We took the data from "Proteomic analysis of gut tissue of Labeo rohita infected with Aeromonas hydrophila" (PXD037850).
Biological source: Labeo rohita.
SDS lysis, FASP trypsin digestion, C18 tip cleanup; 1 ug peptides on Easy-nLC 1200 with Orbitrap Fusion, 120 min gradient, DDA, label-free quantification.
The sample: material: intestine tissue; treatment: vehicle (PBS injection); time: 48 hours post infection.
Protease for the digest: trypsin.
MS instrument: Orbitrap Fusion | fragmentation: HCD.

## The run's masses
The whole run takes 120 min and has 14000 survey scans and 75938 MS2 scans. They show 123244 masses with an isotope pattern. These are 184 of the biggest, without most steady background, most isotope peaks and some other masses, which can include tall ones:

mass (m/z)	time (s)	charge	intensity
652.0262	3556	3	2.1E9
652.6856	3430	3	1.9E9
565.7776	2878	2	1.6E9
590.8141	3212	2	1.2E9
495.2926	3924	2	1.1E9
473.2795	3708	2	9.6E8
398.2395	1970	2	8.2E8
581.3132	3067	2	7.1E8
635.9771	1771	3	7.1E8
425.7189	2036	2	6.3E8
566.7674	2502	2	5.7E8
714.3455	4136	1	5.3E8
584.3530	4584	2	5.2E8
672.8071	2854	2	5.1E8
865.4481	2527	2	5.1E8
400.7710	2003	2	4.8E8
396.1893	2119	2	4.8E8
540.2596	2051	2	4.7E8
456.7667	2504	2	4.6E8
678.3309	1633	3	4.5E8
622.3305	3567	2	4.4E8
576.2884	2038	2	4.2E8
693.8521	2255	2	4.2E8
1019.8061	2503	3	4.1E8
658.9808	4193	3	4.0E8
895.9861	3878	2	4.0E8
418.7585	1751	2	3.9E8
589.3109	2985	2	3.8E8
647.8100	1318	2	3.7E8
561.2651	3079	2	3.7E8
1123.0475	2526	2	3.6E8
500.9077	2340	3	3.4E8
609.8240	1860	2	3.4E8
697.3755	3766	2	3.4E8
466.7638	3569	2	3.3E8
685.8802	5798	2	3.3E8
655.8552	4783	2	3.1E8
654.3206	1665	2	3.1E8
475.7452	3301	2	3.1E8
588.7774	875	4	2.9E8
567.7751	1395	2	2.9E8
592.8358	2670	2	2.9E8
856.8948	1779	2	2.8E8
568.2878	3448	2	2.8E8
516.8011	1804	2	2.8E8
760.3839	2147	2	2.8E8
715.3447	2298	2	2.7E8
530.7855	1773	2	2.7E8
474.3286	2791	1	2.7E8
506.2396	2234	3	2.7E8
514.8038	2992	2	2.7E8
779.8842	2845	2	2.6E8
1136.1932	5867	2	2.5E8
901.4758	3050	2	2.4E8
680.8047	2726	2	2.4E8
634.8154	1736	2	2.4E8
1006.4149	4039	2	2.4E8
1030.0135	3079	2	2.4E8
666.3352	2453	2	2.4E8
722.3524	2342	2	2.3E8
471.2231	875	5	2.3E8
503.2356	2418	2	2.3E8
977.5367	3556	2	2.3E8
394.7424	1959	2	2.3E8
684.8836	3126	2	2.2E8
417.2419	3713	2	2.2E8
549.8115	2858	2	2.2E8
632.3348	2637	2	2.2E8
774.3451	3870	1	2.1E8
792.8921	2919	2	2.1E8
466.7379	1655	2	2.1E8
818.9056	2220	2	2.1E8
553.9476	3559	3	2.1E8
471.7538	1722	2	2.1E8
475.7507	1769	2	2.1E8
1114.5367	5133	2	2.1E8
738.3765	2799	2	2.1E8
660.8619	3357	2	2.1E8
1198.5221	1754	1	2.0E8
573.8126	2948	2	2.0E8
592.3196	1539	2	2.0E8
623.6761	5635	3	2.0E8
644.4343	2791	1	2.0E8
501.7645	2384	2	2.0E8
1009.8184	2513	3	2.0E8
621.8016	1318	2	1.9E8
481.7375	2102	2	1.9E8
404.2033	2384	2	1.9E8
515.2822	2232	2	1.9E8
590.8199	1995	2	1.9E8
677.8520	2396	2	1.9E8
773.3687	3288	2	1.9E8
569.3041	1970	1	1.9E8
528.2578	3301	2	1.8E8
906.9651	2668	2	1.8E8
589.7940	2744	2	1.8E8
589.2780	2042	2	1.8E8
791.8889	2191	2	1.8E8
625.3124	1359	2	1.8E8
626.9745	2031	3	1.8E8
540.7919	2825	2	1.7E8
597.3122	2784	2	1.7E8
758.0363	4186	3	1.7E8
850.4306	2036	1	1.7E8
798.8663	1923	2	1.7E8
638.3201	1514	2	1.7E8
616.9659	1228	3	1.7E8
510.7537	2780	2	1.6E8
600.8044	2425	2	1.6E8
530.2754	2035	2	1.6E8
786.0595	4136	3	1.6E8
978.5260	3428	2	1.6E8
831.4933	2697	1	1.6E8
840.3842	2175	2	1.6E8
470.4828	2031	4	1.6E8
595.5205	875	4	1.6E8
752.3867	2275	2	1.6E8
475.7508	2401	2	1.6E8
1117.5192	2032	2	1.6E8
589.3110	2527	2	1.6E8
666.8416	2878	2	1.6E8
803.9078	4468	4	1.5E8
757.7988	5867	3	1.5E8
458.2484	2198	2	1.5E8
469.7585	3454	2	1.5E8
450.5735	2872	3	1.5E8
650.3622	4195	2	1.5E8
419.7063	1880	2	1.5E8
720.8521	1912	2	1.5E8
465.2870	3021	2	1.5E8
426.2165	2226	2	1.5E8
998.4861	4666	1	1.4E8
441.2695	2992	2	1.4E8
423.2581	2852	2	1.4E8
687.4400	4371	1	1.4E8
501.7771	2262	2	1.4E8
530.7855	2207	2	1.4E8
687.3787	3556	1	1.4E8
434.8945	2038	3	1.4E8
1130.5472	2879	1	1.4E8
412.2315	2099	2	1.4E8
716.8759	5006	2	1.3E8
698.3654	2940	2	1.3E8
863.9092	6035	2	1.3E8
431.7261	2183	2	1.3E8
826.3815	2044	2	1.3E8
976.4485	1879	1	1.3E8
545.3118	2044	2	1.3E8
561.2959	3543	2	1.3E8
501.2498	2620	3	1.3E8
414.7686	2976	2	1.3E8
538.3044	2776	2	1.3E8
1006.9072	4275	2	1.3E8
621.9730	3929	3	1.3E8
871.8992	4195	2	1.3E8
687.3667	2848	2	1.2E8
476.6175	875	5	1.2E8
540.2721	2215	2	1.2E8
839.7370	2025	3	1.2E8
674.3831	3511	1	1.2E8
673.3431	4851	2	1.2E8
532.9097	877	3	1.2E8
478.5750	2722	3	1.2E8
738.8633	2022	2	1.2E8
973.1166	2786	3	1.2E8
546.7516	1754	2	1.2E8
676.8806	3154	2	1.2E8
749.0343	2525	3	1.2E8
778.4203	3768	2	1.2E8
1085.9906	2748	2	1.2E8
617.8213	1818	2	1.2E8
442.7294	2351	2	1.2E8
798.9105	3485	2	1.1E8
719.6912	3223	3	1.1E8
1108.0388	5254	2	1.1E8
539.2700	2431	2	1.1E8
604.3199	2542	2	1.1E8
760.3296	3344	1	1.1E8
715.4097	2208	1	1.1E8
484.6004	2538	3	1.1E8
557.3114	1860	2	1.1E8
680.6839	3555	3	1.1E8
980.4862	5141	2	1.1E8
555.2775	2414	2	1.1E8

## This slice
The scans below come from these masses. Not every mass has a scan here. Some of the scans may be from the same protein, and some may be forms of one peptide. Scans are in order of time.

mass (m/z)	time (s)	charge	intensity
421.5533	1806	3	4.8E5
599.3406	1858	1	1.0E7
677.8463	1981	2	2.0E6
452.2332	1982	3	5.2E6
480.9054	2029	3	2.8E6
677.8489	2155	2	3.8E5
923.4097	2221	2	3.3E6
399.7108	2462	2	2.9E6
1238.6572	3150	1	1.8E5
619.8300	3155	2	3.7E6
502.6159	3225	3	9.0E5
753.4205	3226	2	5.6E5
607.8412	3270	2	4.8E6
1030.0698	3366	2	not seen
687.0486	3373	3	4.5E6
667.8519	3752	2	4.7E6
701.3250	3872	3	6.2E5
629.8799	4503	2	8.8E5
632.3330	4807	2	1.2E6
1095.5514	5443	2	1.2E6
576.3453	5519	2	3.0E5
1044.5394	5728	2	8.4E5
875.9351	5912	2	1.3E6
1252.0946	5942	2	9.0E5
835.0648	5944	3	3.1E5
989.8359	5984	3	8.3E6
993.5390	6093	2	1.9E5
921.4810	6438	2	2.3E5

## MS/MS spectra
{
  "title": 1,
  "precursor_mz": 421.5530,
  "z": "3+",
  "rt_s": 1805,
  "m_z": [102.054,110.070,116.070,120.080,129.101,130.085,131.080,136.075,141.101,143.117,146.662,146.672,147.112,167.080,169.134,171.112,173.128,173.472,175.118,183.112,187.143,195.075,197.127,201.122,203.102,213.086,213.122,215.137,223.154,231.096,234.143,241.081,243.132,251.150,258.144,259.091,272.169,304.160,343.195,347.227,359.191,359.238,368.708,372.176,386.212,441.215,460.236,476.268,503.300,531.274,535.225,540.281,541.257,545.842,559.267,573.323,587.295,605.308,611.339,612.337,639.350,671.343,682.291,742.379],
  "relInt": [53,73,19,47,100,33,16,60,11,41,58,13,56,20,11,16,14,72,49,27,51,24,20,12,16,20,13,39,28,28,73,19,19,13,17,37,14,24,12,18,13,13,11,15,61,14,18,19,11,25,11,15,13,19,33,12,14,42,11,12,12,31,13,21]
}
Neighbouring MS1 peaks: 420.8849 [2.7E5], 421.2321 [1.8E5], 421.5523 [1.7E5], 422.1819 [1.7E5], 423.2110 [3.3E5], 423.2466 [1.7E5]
Sequence: KVDSEVEEISK [98%]
Marked peaks: 102.054 [E immonium]; 129.101 [y1-H2O]; 130.085 [y1-NH3]; 147.112 [y1]; 234.143 [y2]; 343.195 [b3]; 347.227 [y3]; 476.268 [y4]; 531.274 [a5]; 541.257 [b5-H2O]; 559.267 [b5]; 587.295 [y5-H2O]; 605.308 [y5]

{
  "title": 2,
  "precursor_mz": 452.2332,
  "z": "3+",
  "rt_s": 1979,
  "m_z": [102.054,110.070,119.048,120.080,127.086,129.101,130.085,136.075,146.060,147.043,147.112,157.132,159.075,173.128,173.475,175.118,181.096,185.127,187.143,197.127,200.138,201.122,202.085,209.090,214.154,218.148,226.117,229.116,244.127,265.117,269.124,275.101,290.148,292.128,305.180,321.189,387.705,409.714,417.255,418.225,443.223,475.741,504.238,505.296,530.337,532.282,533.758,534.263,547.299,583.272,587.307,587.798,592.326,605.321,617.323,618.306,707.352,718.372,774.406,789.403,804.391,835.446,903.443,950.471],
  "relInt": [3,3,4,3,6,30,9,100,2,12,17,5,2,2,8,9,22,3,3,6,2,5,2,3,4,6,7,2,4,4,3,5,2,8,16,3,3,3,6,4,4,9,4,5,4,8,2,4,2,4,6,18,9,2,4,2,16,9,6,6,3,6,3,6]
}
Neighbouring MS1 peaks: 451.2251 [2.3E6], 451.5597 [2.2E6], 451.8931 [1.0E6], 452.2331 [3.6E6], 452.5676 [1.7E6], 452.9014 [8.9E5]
Sequence: YQLDKDSSISAK [99%]
Marked peaks: 129.101 [y1-H2O]; 130.085 [y1-NH3]; 136.075 [Y immonium]; 147.112 [y1]; 159.075 [SA internal]; 200.138 [y2-H2O]; 201.122 [y2-NH3]; 218.148 [y2]; 229.116 [LD internal]; 244.127 [DK internal]; 275.101 [b2-NH3]; 292.128 [b2]; 305.180 [y3]; 409.714 [y8-NH3^2]; 418.225 [y8^2]; 475.741 [y9^2]; 505.296 [y5]; 532.282 [y10^2]; 587.307 [y11-H2O^2]; 587.798 [y11-NH3^2]; 592.326 [y6]; 707.352 [y7]; 835.446 [y8]; 950.471 [y9]

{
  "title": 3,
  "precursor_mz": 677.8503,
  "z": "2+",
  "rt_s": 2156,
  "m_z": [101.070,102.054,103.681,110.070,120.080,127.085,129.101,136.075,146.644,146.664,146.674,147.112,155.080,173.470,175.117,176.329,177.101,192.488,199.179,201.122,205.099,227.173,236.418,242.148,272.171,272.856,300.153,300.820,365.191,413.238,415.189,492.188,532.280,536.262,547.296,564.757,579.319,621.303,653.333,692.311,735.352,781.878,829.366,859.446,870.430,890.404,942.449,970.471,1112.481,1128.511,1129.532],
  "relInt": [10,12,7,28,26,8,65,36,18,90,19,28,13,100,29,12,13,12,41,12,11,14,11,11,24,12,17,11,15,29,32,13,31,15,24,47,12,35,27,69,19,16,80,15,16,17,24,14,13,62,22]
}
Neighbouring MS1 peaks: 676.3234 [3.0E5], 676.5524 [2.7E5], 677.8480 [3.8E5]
Sequence: LLGEIHC[+57.0215]GSNVR [99%]
Marked peaks: 102.054 [E immonium]; 110.070 [H immonium]; 175.117 [y1]; 199.179 [a2]; 227.173 [b2]; 300.153 [LGE internal]; 413.238 [b4]; 415.189 [y7^2]; 532.280 [y5]; 564.757 [y10^2]; 621.303 [y11^2]; 692.311 [y6]; 829.366 [y7]; 942.449 [y8]; 1128.511 [y10]

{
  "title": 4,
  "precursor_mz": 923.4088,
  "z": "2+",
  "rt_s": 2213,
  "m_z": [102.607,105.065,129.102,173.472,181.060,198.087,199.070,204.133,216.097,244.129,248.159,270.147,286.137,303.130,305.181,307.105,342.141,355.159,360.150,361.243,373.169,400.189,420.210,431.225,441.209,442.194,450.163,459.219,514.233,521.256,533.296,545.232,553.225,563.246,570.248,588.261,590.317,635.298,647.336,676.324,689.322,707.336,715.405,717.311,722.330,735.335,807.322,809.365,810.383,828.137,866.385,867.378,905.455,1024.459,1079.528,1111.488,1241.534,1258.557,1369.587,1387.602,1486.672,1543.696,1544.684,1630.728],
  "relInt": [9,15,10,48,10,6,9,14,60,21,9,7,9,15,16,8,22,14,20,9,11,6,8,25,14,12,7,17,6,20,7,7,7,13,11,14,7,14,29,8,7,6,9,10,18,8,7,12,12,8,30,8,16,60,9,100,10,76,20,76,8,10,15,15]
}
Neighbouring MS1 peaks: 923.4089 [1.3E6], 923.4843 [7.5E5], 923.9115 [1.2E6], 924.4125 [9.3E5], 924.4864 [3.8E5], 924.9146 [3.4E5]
Sequence: SQSGVEFSTGGSSNTDTGK [99%]
Marked peaks: 129.102 [y1-H2O]; 198.087 [b2-H2O]; 199.070 [b2-NH3]; 204.133 [y2]; 216.097 [b2]; 244.129 [SGV internal]; 303.130 [b3]; 305.181 [y3]; 342.141 [b4-H2O]; 360.150 [b4]; 373.169 [SGVE internal]; 420.210 [y4]; 431.225 [a5]; 441.209 [b5-H2O]; 442.194 [b5-NH3]; 459.219 [b5]; 521.256 [y5]; 570.248 [b6-H2O]; 588.261 [b6]; 635.298 [y6]; 707.336 [a7]; 717.311 [b7-H2O]; 722.330 [y7]; 735.335 [b7]; 809.365 [y8]; 866.385 [y9]; 1024.459 [y11]; 1111.488 [y12]; 1241.534 [y13-NH3]; 1258.557 [y13]; 1369.587 [y14-H2O]; 1387.602 [y14]; 1486.672 [y15]; 1543.696 [y16]; 1630.728 [y17]

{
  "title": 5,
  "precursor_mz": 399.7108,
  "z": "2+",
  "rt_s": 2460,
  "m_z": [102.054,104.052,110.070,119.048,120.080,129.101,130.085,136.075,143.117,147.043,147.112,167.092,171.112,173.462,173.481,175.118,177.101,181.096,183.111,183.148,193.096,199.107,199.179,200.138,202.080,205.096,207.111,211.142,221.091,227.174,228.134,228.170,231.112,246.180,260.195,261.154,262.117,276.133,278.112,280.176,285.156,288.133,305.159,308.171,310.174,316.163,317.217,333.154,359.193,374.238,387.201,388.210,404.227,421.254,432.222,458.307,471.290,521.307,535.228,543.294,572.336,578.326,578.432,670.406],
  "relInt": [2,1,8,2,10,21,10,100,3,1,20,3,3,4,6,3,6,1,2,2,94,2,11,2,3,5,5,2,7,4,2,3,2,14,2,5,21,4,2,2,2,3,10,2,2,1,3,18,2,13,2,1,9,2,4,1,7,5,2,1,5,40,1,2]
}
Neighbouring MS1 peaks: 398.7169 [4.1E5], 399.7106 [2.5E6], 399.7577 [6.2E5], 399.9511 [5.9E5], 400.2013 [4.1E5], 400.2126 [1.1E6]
Sequence: GYGFGAVK [99%]
Marked peaks: 120.080 [F immonium]; 129.101 [y1-H2O]; 130.085 [y1-NH3]; 136.075 [Y immonium]; 143.117 [AV-CO internal]; 147.112 [y1]; 171.112 [AV internal]; 177.101 [GF-CO internal]; 193.096 [a2]; 205.096 [GF internal]; 221.091 [b2]; 228.134 [GAV internal]; 228.170 [y2-H2O]; 246.180 [y2]; 261.154 [y5^2]; 262.117 [GFG internal]; 276.133 [FGA internal]; 278.112 [b3]; 317.217 [y3]; 333.154 [GFGA internal]; 374.238 [y4]; 521.307 [y5]; 535.228 [b6-H2O]; 578.326 [y6]

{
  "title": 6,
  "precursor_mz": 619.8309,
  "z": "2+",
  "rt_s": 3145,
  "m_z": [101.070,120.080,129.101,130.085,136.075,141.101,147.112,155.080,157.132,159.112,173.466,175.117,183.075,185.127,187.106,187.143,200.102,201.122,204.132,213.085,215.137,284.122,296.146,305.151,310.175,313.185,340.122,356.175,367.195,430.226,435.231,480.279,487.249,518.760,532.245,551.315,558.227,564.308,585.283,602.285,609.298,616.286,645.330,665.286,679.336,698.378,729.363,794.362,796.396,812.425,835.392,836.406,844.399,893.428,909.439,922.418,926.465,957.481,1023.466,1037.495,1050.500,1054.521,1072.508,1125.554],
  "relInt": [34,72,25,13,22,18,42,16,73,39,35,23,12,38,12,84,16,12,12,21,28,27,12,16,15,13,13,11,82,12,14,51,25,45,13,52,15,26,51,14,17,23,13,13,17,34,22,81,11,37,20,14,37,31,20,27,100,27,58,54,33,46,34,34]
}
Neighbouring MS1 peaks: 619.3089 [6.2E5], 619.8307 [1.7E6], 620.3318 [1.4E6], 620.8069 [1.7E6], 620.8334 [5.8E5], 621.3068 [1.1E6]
Sequence: LAQNNFALGYK [99%]
Marked peaks: 101.070 [Q immonium]; 120.080 [F immonium]; 129.101 [y1-H2O]; 130.085 [y1-NH3]; 136.075 [Y immonium]; 147.112 [y1]; 157.132 [a2]; 185.127 [b2]; 200.102 [AQ internal]; 310.175 [y2]; 313.185 [b3]; 367.195 [y3]; 480.279 [y4]; 551.315 [y5]; 698.378 [y6]; 812.425 [y7]; 909.439 [y8-NH3]; 926.465 [y8]; 1037.495 [y9-NH3]; 1054.521 [y9]; 1125.554 [y10]
Probable co-eluting peptide: APDLDIEGPEGK (2+, m/z 620.81): 204.132 [y2]; 284.122 [b3]; 430.226 [y4]; 487.249 [y5]; 616.286 [y6]; 844.399 [y8]; 957.481 [y9]; 1072.508 [y10]

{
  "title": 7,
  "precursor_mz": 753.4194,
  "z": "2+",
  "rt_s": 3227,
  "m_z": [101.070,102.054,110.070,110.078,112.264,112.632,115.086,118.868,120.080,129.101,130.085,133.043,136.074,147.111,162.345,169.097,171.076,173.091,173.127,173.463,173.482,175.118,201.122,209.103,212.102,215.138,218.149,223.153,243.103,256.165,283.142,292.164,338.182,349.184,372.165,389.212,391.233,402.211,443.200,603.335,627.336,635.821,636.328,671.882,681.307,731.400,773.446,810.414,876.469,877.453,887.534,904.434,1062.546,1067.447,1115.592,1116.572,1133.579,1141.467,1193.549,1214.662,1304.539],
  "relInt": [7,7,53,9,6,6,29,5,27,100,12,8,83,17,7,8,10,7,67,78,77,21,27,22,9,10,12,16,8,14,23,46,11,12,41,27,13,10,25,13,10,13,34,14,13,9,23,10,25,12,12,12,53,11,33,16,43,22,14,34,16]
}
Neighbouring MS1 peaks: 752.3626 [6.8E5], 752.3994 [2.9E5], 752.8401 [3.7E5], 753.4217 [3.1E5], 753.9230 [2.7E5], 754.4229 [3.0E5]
Sequence: YKVNDLGLTLNQK [99%]
Marked peaks: 101.070 [Q immonium]; 129.101 [y1-H2O]; 130.085 [y1-NH3]; 136.074 [Y immonium]; 147.111 [y1]; 292.164 [b2]; 389.212 [y3]; 391.233 [b3]; 603.335 [y5]; 671.882 [y12^2]; 773.446 [y7]; 1115.592 [y10]; 1214.662 [y11]
Probable co-eluting peptide: AYHAWSETSILAR (2+, m/z 752.88): 175.118 [y1]; 372.165 [b3]; 443.200 [b4]; 876.469 [y8]; 1062.546 [y9]; 1133.579 [y10]

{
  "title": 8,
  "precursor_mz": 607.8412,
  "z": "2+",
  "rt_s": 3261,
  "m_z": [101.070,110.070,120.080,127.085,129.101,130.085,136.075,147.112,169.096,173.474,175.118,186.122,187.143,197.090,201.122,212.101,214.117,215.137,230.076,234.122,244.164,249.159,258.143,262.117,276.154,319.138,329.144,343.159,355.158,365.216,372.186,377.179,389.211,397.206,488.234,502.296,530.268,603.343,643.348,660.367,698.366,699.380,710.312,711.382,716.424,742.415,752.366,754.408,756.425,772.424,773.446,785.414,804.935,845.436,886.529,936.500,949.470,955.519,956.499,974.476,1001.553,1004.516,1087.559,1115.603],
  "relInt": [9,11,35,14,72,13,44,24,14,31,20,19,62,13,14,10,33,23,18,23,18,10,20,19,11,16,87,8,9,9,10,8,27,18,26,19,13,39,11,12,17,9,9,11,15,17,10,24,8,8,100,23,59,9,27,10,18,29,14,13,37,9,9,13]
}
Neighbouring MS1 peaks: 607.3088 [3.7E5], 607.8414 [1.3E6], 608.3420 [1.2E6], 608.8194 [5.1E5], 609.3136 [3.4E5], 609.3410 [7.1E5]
Against scan 7, this peptide measures about 291.16 Da lighter. Shared peaks include scan 7's y1, y3, y5, y7 and y10.
Sequence: VNDLGLTLNQK [99%]
Marked peaks: 101.070 [Q immonium]; 129.101 [y1-H2O]; 130.085 [y1-NH3]; 147.112 [y1]; 186.122 [a2]; 197.090 [b2-NH3]; 214.117 [b2]; 258.143 [y2-NH3]; 329.144 [b3]; 343.159 [NDL internal]; 372.186 [y3-NH3]; 389.211 [y3]; 502.296 [y4]; 603.343 [y5]; 716.424 [y6]; 756.425 [y7-NH3]; 773.446 [y7]; 886.529 [y8]; 1001.553 [y9]; 1115.603 [y10]

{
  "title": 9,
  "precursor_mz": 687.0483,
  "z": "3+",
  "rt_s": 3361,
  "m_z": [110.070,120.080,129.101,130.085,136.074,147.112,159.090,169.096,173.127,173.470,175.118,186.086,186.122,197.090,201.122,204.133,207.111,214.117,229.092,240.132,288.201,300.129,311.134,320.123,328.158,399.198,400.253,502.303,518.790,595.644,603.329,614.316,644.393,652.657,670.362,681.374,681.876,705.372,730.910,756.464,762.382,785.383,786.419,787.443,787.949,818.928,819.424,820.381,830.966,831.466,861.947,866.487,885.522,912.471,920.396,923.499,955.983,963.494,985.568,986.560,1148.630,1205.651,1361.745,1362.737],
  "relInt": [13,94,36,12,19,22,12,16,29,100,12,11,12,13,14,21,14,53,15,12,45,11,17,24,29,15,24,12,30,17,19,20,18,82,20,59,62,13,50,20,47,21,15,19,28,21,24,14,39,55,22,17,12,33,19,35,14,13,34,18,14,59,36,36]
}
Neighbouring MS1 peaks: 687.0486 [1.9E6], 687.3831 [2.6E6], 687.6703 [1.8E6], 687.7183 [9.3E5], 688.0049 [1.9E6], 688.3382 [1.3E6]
Sequence: VNNASLVGVGYTQSLRPGVK [98%]
Marked peaks: 129.101 [y1-H2O]; 130.085 [y1-NH3]; 136.074 [Y immonium]; 147.112 [y1]; 186.122 [a2]; 197.090 [b2-NH3]; 214.117 [b2]; 300.129 [NNA internal]; 311.134 [b3-NH3]; 328.158 [b3]; 399.198 [b4]; 400.253 [y4]; 603.329 [y11^2]; 681.374 [y13^2]; 681.876 [y13^2+i]; 730.910 [y14^2]; 756.464 [y7]; 787.443 [y15^2]; 787.949 [y15^2+i]; 830.966 [y16^2]; 831.466 [y16^2+i]; 866.487 [y17^2]; 923.499 [y18^2]; 985.568 [y9]; 1148.630 [y10]; 1205.651 [y11]; 1361.745 [y13]; 1362.737 [y13+i]

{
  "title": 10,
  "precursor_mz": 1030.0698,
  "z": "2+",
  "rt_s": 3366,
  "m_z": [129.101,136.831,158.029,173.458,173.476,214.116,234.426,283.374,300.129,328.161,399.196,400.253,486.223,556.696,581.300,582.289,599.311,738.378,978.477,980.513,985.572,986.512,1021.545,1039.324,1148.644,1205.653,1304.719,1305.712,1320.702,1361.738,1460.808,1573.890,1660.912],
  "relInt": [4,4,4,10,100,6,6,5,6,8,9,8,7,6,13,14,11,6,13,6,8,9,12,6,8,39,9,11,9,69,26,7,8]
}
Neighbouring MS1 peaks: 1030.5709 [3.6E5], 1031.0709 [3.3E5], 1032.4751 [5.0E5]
Same neutral mass as scan 9, in a different charge state and at about the same time. The peaks in common include that scan's b2, b3, b4, y4, y9, y10, y11 and y13.
Sequence: VNNASLVGVGYTQSLRPGVK [99%]
Marked peaks: 129.101 [y1-H2O]; 214.116 [b2]; 300.129 [NNA internal]; 328.161 [b3]; 399.196 [b4]; 400.253 [y4]; 486.223 [b5]; 581.300 [b6-H2O]; 582.289 [b6-NH3]; 599.311 [b6]; 738.378 [b8-NH3]; 980.513 [y19^2]; 985.572 [y9]; 1021.545 [prec-NH3^2]; 1148.644 [y10]; 1205.653 [y11]; 1304.719 [y12]; 1305.712 [y12+i]; 1361.738 [y13]; 1460.808 [y14]; 1573.890 [y15]; 1660.912 [y16]

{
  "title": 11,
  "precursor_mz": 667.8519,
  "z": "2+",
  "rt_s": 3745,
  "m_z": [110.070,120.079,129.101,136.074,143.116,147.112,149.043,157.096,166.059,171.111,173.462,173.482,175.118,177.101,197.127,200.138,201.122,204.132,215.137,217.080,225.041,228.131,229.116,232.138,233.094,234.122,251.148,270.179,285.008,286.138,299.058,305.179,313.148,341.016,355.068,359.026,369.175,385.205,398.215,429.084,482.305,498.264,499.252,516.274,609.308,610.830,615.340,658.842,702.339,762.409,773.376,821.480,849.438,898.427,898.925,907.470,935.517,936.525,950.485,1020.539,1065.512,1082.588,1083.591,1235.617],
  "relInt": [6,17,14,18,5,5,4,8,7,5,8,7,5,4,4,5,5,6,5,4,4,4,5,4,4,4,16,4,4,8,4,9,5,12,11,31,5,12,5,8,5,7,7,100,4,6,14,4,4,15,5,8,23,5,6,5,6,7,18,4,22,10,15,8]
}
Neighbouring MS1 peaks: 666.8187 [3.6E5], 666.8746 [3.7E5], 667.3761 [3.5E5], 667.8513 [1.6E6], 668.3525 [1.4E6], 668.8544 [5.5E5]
Sequence: VGLDTSFVPNTGK [99%]
Marked peaks: 120.079 [F immonium]; 129.101 [a2]; 143.116 [GL-CO internal]; 147.112 [y1]; 157.096 [b2]; 171.111 [GL internal]; 197.127 [VP internal]; 201.122 [LD-CO internal]; 204.132 [y2]; 217.080 [DT internal]; 229.116 [LD internal]; 270.179 [b3]; 286.138 [GLD internal]; 305.179 [y3]; 313.148 [PNT internal]; 385.205 [b4]; 498.264 [y5-H2O]; 499.252 [y5-NH3]; 516.274 [y5]; 609.308 [y12-H2O^2]; 615.340 [y6]; 658.842 [prec-H2O^2]; 702.339 [b7-H2O]; 762.409 [y7]; 849.438 [y8]; 950.485 [y9]; 1065.512 [y10]; 1235.617 [y12]

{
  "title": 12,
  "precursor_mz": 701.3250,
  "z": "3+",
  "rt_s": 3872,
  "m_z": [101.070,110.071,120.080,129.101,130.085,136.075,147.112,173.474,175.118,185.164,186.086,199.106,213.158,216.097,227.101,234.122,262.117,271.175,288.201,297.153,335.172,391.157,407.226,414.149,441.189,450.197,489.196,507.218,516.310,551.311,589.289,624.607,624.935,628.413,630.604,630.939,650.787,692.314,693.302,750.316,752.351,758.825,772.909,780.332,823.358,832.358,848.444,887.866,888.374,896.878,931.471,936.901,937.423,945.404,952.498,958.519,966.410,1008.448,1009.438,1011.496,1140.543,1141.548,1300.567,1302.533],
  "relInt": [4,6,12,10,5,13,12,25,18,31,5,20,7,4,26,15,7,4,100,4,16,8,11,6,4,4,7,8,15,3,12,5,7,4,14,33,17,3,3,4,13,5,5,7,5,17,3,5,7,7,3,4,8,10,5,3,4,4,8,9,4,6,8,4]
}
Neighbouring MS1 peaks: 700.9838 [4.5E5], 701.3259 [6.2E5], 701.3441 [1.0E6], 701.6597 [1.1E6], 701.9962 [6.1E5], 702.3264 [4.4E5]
Sequence: VIPEFDTPGHTQSWGN[+0.9840]GMK [99%]
Marked peaks: 101.070 [Q immonium]; 110.071 [H immonium]; 120.080 [F immonium]; 129.101 [y1-H2O]; 130.085 [y1-NH3]; 147.112 [y1]; 185.164 [a2]; 213.158 [b2]; 335.172 [y3]; 450.197 [y4]; 489.196 [PEFD internal]; 507.218 [y5]; 630.604 [y17^3]; 650.787 [y12^2]; 692.314 [y13-H2O^2]; 693.302 [y6]; 750.316 [y14-NH3^2]; 758.825 [y14^2]; 780.332 [y7]; 823.358 [y15-H2O^2]; 832.358 [y15^2]; 887.866 [y16-H2O^2]; 888.374 [y16-NH3^2]; 896.878 [y16^2]; 936.901 [y17-NH3^2]; 945.404 [y17^2]; 1009.438 [y9]; 1300.567 [y12]

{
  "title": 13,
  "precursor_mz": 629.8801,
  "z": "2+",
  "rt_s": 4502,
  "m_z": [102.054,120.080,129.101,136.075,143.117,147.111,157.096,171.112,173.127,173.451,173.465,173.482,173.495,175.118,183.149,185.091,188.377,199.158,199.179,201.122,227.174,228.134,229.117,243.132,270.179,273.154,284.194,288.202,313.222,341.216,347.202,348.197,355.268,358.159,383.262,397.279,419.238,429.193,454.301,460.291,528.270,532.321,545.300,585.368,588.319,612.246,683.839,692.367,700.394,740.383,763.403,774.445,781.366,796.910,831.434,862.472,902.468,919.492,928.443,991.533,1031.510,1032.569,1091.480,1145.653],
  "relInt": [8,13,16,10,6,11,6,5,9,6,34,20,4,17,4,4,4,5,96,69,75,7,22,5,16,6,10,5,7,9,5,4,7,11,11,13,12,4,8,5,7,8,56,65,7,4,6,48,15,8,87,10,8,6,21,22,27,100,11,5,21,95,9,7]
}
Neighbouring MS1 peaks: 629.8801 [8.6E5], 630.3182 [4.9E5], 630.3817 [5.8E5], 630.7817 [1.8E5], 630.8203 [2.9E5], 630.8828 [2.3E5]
Sequence: IIIGVAFPTATR [99%]
Marked peaks: 120.080 [F immonium]; 129.101 [GV-CO internal]; 143.117 [IG-CO internal]; 157.096 [GV internal]; 171.112 [IG internal]; 175.118 [y1]; 199.179 [a2]; 227.174 [b2]; 228.134 [GVA internal]; 270.179 [IGV internal]; 284.194 [IIG internal]; 341.216 [IGVA internal]; 347.202 [y3]; 383.262 [IIGV internal]; 397.279 [b4]; 528.270 [y5-NH3]; 545.300 [y5]; 692.367 [y6]; 763.403 [y7]; 862.472 [y8]; 902.468 [y9-NH3]; 919.492 [y9]; 1032.569 [y10]; 1145.653 [y11]

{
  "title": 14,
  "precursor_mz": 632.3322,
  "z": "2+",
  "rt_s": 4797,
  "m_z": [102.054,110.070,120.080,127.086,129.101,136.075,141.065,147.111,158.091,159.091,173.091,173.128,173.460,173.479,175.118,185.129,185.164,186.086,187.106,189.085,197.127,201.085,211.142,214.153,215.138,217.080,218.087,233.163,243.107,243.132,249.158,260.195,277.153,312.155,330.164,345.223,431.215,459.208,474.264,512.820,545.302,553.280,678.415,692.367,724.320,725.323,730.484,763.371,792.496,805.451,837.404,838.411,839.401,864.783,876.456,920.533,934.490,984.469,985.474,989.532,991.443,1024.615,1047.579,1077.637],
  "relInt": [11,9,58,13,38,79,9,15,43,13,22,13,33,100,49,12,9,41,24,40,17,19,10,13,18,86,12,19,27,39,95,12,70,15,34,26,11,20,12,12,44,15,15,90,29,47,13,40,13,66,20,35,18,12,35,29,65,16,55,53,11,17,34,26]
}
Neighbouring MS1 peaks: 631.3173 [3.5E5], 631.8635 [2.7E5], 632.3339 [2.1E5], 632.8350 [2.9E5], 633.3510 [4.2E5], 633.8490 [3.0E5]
Sequence: SELELFAEGLR [99%]
Marked peaks: 102.054 [E immonium]; 120.080 [F immonium]; 158.091 [y1-NH3]; 175.118 [y1]; 189.085 [a2]; 217.080 [b2]; 312.155 [b3-H2O]; 330.164 [b3]; 345.223 [y3]; 459.208 [b4]; 474.264 [y4]; 545.302 [y5]; 692.367 [y6]; 805.451 [y7]; 934.490 [y8]; 1047.579 [y9]

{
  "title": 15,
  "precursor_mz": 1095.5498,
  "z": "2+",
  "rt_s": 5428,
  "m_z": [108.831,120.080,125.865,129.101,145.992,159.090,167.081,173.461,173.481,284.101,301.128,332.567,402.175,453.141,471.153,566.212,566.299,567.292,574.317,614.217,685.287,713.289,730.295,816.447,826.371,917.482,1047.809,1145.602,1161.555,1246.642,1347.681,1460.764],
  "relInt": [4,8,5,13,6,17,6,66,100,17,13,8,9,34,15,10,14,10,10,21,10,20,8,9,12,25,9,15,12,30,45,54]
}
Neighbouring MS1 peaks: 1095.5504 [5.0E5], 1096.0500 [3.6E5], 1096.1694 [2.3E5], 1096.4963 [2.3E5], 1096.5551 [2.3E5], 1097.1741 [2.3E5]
Sequence: WNTDNVLTTEVTLEDQLAK [99%]
Marked peaks: 129.101 [y1-H2O]; 159.090 [W immonium]; 284.101 [b2-NH3]; 301.128 [b2]; 402.175 [b3]; 574.317 [y5]; 614.217 [b5-NH3]; 713.289 [b6-NH3]; 816.447 [y7]; 826.371 [b7-NH3]; 917.482 [y8]; 1145.602 [y10]; 1246.642 [y11]; 1347.681 [y12]; 1460.764 [y13]

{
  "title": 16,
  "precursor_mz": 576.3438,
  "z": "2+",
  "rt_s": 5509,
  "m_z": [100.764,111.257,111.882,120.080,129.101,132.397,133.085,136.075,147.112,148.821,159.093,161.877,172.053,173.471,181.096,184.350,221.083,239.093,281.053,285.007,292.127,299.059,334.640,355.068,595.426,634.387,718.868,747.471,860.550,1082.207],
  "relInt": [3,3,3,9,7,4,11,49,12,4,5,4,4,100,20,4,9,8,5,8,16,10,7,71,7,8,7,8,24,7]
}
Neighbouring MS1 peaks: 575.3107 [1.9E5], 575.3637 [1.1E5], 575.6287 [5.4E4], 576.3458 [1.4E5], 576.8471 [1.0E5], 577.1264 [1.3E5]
Sequence: YQLLNLFLK [99%]
Marked peaks: 120.080 [F immonium]; 129.101 [y1-H2O]; 136.075 [Y immonium]; 147.112 [y1]; 292.127 [b2]; 634.387 [y5]; 747.471 [y6]; 860.550 [y7]

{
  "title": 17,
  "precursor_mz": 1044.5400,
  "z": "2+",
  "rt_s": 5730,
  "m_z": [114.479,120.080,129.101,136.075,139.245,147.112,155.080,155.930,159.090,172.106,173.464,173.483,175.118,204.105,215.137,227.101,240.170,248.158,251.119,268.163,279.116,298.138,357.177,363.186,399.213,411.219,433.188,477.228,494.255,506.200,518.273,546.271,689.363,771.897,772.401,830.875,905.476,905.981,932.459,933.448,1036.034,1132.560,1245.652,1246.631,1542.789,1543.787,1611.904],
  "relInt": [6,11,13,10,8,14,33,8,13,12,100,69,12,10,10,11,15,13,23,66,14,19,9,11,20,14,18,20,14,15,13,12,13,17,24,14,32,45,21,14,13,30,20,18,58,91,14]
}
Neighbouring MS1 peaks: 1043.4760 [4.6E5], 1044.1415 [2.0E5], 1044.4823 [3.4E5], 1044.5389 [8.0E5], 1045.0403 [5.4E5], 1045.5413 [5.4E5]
Sequence: MFPGLPEAITVNEIVNDTK [99%]
Marked peaks: 120.080 [F immonium]; 129.101 [y1-H2O]; 147.112 [y1]; 248.158 [y2]; 251.119 [a2]; 268.163 [PGL internal]; 279.116 [b2]; 298.138 [PEA internal]; 357.177 [NEI internal]; 363.186 [y3]; 411.219 [LPEA internal]; 433.188 [b4]; 477.228 [y4]; 494.255 [PGLPE internal]; 518.273 [a5]; 546.271 [b5]; 771.897 [y14^2]; 772.401 [y14^2+i]; 905.476 [y17^2]; 905.981 [y17^2+i]; 932.459 [y8]; 1132.560 [y10]; 1245.652 [y11]; 1542.789 [y14]; 1543.787 [y14+i]

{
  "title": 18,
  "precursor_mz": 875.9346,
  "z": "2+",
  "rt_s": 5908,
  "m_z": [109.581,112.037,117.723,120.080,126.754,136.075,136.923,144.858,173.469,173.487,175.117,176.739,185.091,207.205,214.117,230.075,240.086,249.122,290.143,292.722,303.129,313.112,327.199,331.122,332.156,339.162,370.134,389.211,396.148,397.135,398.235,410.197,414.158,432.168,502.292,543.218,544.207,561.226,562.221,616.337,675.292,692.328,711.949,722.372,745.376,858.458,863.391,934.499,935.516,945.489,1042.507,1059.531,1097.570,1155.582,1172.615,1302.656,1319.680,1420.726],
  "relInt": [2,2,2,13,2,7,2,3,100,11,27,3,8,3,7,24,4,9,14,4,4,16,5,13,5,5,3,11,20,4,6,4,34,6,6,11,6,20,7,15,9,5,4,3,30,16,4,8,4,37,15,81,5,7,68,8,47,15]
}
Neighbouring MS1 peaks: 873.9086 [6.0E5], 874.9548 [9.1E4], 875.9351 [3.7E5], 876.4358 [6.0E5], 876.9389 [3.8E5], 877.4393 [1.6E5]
Sequence: DNTTFLNSIENLVDR [99%]
Marked peaks: 120.080 [F immonium]; 175.117 [y1]; 230.075 [b2]; 249.122 [TF internal]; 290.143 [y2]; 303.129 [a3]; 313.112 [b3-H2O]; 327.199 [NLV internal]; 331.122 [b3]; 389.211 [y3]; 414.158 [b4-H2O]; 432.168 [b4]; 502.292 [y4]; 561.226 [b5-H2O]; 616.337 [y5]; 675.292 [b6-NH3]; 745.376 [y6]; 858.458 [y7]; 945.489 [y8]; 1042.507 [y9-NH3]; 1059.531 [y9]; 1155.582 [y10-NH3]; 1172.615 [y10]; 1302.656 [y11-NH3]; 1319.680 [y11]; 1420.726 [y12]

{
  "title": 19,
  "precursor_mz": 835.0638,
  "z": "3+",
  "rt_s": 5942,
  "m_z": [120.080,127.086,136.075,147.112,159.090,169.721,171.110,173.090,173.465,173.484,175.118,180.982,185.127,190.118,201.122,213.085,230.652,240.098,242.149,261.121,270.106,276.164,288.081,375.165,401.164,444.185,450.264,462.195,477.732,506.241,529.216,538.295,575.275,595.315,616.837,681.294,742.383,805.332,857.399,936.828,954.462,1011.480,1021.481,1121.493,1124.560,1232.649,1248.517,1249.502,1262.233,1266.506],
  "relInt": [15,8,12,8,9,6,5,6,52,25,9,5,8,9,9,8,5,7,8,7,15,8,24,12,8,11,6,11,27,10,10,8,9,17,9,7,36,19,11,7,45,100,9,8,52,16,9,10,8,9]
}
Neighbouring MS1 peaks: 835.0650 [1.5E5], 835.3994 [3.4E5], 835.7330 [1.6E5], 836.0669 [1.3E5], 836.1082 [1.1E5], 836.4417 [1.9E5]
Sequence: DGDLQEFPYNSILGPDFGYVTR [99%]
Marked peaks: 120.080 [F immonium]; 136.075 [Y immonium]; 171.110 [LG internal]; 175.118 [y1]; 201.122 [SI internal]; 213.085 [PD internal]; 242.149 [LQ internal]; 261.121 [PY internal]; 270.106 [GPD internal]; 276.164 [y2]; 288.081 [b3]; 375.165 [PYN internal]; 401.164 [b4]; 462.195 [PYNS internal]; 477.732 [y8^2]; 506.241 [y9^2]; 529.216 [b5]; 538.295 [y4]; 575.275 [PYNSI internal]; 595.315 [y5]; 742.383 [y6]; 805.332 [b7]; 857.399 [y7]; 954.462 [y8]; 1011.480 [y9]; 1124.560 [y10]; 1248.517 [b11-H2O]; 1249.502 [b11-NH3]; 1266.506 [b11]

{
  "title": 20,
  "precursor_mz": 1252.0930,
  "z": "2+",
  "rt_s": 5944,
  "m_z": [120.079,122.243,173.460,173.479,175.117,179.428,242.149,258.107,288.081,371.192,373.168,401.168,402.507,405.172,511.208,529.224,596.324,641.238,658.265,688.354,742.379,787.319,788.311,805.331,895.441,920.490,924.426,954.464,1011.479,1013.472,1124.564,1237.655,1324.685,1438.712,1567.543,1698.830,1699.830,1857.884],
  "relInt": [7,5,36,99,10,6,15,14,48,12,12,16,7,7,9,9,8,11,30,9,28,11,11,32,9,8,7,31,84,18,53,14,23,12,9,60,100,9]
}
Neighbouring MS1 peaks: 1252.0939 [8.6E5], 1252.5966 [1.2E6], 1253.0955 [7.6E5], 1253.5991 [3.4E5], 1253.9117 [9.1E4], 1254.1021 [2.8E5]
The same neutral mass as scan 19, in a different charge state and at about the same time. Recurring here: scan 19's b4, b5, b7, y1, y6, y8, y9 and y10.
Sequence: DGDLQEFPYNSILGPDFGYVTR [99%]
Marked peaks: 120.079 [F immonium]; 175.117 [y1]; 242.149 [LQ internal]; 258.107 [QE internal]; 288.081 [b3]; 371.192 [LQE internal]; 373.168 [a4]; 401.168 [b4]; 405.172 [QEF internal]; 511.208 [b5-H2O]; 529.224 [b5]; 641.238 [b6-NH3]; 658.265 [b6]; 742.379 [y6]; 787.319 [b7-H2O]; 788.311 [b7-NH3]; 805.331 [b7]; 954.464 [y8]; 1011.479 [y9]; 1124.564 [y10]; 1237.655 [y11]; 1324.685 [y12]; 1438.712 [y13]; 1698.830 [y15]; 1699.830 [y15+i]

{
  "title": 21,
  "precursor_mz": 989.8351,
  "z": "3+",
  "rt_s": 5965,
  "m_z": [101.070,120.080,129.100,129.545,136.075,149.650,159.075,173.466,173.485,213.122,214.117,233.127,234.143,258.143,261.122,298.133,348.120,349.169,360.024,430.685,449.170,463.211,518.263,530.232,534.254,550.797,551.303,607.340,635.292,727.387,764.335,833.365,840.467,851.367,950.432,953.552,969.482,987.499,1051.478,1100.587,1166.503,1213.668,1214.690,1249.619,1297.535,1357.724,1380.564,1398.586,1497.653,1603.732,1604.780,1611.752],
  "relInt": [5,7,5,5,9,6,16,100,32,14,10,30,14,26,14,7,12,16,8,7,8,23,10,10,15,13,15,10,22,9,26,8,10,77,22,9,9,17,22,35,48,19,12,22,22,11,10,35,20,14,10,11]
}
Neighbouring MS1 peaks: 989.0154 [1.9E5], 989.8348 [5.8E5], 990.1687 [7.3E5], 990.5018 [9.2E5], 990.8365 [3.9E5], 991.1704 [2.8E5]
Sequence: SAVPYPLTTNSILIVTMDTVSETANDSK [99%]
Marked peaks: 129.100 [y1-H2O]; 136.075 [Y immonium]; 159.075 [b2]; 233.127 [PY-CO internal]; 234.143 [y2]; 258.143 [b3]; 261.122 [PY internal]; 348.120 [TMD internal]; 349.169 [y3]; 463.211 [y4]; 518.263 [b5]; 534.254 [y5]; 635.292 [y6]; 764.335 [y7]; 833.365 [y8-H2O]; 851.367 [y8]; 950.432 [y9]; 1051.478 [y10]; 1166.503 [y11]; 1297.535 [y12]; 1357.724 [b13]; 1380.564 [y13-H2O]; 1398.586 [y13]; 1497.653 [y14]

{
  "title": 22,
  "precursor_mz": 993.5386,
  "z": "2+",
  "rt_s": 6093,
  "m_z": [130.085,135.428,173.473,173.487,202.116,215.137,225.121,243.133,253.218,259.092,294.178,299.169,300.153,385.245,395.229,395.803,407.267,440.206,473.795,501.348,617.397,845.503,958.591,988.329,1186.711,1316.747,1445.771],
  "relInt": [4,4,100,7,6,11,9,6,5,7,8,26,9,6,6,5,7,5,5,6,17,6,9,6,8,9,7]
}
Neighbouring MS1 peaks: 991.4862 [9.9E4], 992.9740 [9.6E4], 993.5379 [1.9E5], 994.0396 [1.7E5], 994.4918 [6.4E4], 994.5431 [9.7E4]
Sequence: ELGLEEEDIIDLPILFK [99%]
Marked peaks: 130.085 [y1-NH3]; 215.137 [a2]; 225.121 [b2-H2O]; 243.133 [b2]; 294.178 [y2]; 300.153 [b3]; 395.229 [b4-H2O]; 407.267 [y3]; 617.397 [y5]; 845.503 [y7]; 958.591 [y8]; 1186.711 [y10]

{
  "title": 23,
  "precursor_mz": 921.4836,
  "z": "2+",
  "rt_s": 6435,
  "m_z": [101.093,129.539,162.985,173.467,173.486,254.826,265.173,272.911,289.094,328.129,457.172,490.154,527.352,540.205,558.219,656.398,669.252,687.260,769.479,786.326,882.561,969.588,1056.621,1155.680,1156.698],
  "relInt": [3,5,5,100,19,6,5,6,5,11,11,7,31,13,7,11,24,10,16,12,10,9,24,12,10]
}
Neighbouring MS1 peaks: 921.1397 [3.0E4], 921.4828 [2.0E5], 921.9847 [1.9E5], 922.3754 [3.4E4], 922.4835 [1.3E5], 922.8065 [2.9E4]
Sequence: C[+39.9949]ALETEVSSLLEPLGLK [70%]
Marked peaks: 328.129 [b3]; 457.172 [b4]; 527.352 [y5]; 540.205 [b5-H2O]; 558.219 [b5]; 656.398 [y6]; 669.252 [b6-H2O]; 687.260 [b6]; 769.479 [y7]; 786.326 [b7]; 882.561 [y8]; 969.588 [y9]; 1056.621 [y10]; 1155.680 [y11]

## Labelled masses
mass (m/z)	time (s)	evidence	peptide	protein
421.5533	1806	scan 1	KVDSEVEEISK	Arginine deiminase type-2 (A0A498LR20)
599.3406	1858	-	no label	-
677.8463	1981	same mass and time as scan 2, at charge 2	YQLDKDSSISAK	Non-selective voltage-gated ion channel VDAC3 (A0ABQ8MIG9)
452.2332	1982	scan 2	YQLDKDSSISAK	Non-selective voltage-gated ion channel VDAC3 (A0ABQ8MIG9)
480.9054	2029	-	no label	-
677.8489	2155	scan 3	LLGEIHC[+57.0215]GSNVR	Arginine deiminase type-2 (A0A498LR20)
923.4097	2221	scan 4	SQSGVEFSTGGSSNTDTGK	Non-selective voltage-gated ion channel VDAC3 (A0ABQ8MIG9)
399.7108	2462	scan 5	GYGFGAVK	Non-selective voltage-gated ion channel VDAC3 (A0ABQ8MIG9)
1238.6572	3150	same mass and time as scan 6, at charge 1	LAQNNFALGYK	Non-selective voltage-gated ion channel VDAC3 (A0ABQ8MIG9)
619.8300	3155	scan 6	LAQNNFALGYK	Non-selective voltage-gated ion channel VDAC3 (A0ABQ8MIG9)
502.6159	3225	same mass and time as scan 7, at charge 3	YKVNDLGLTLNQK	Non-selective voltage-gated ion channel VDAC3 (A0ABQ8MIG9)
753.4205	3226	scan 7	YKVNDLGLTLNQK	Non-selective voltage-gated ion channel VDAC3 (A0ABQ8MIG9)
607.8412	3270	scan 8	VNDLGLTLNQK	Non-selective voltage-gated ion channel VDAC3 (A0ABQ8MIG9)
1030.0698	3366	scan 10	VNNASLVGVGYTQSLRPGVK	Non-selective voltage-gated ion channel VDAC3 (A0ABQ8MIG9)
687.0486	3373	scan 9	VNNASLVGVGYTQSLRPGVK	Non-selective voltage-gated ion channel VDAC3 (A0ABQ8MIG9)
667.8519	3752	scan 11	VGLDTSFVPNTGK	Non-selective voltage-gated ion channel VDAC3 (A0ABQ8MIG9)
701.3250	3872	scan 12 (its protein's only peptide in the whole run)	VIPEFDTPGHTQSWGN[+0.9840]GMK	Beta-hexosaminidase (A0A498N2V4) (rests on one peptide)
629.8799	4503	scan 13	IIIGVAFPTATR	Arginine deiminase type-2 (A0A498LR20)
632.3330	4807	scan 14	SELELFAEGLR	Arginine deiminase type-2 (A0A498LR20)
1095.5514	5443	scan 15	WNTDNVLTTEVTLEDQLAK	Non-selective voltage-gated ion channel VDAC3 (A0ABQ8MIG9)
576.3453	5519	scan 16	YQLLNLFLK	Arginine deiminase type-2 (A0A498LR20)
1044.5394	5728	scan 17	MFPGLPEAITVNEIVNDTK	Arginine deiminase type-2 (A0A498LR20)
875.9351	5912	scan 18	DNTTFLNSIENLVDR	Arginine deiminase type-2 (A0A498LR20)
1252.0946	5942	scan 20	DGDLQEFPYNSILGPDFGYVTR	Arginine deiminase type-2 (A0A498LR20)
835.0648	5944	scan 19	DGDLQEFPYNSILGPDFGYVTR	Arginine deiminase type-2 (A0A498LR20)
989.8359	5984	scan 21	SAVPYPLTTNSILIVTMDTVSETANDSK	Arginine deiminase type-2 (A0A498LR20)
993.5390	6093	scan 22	ELGLEEEDIIDLPILFK	Arginine deiminase type-2 (A0A498LR20)
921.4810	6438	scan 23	C[+39.9949]ALETEVSSLLEPLGLK (uncertain)	Arginine deiminase type-2 (A0A498LR20), if the peptide is right

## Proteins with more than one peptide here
- Scans 1, 3, 13, 14, 16, 17, 18, 19, 20, 21 and 22: 10 peptides of Arginine deiminase type-2 (ROHU_011316, A0A498LR20). These scans cover residues 60-87, 158-168, 172-180, 202-212, 272-286, 330-351, 385-396, 471-489, 511-527 and 597-608 of its 621 residues. Scan 23 may belong here too.
- Scans 2, 4, 5, 6, 7, 8, 9, 10, 11 and 15: 9 peptides of Non-selective voltage-gated ion channel VDAC3 (H4Q32_007694, A0ABQ8MIG9). These scans cover residues 144-151, 158-176, 185-216, 220-232, 287-297 and 348-379 of its 406 residues.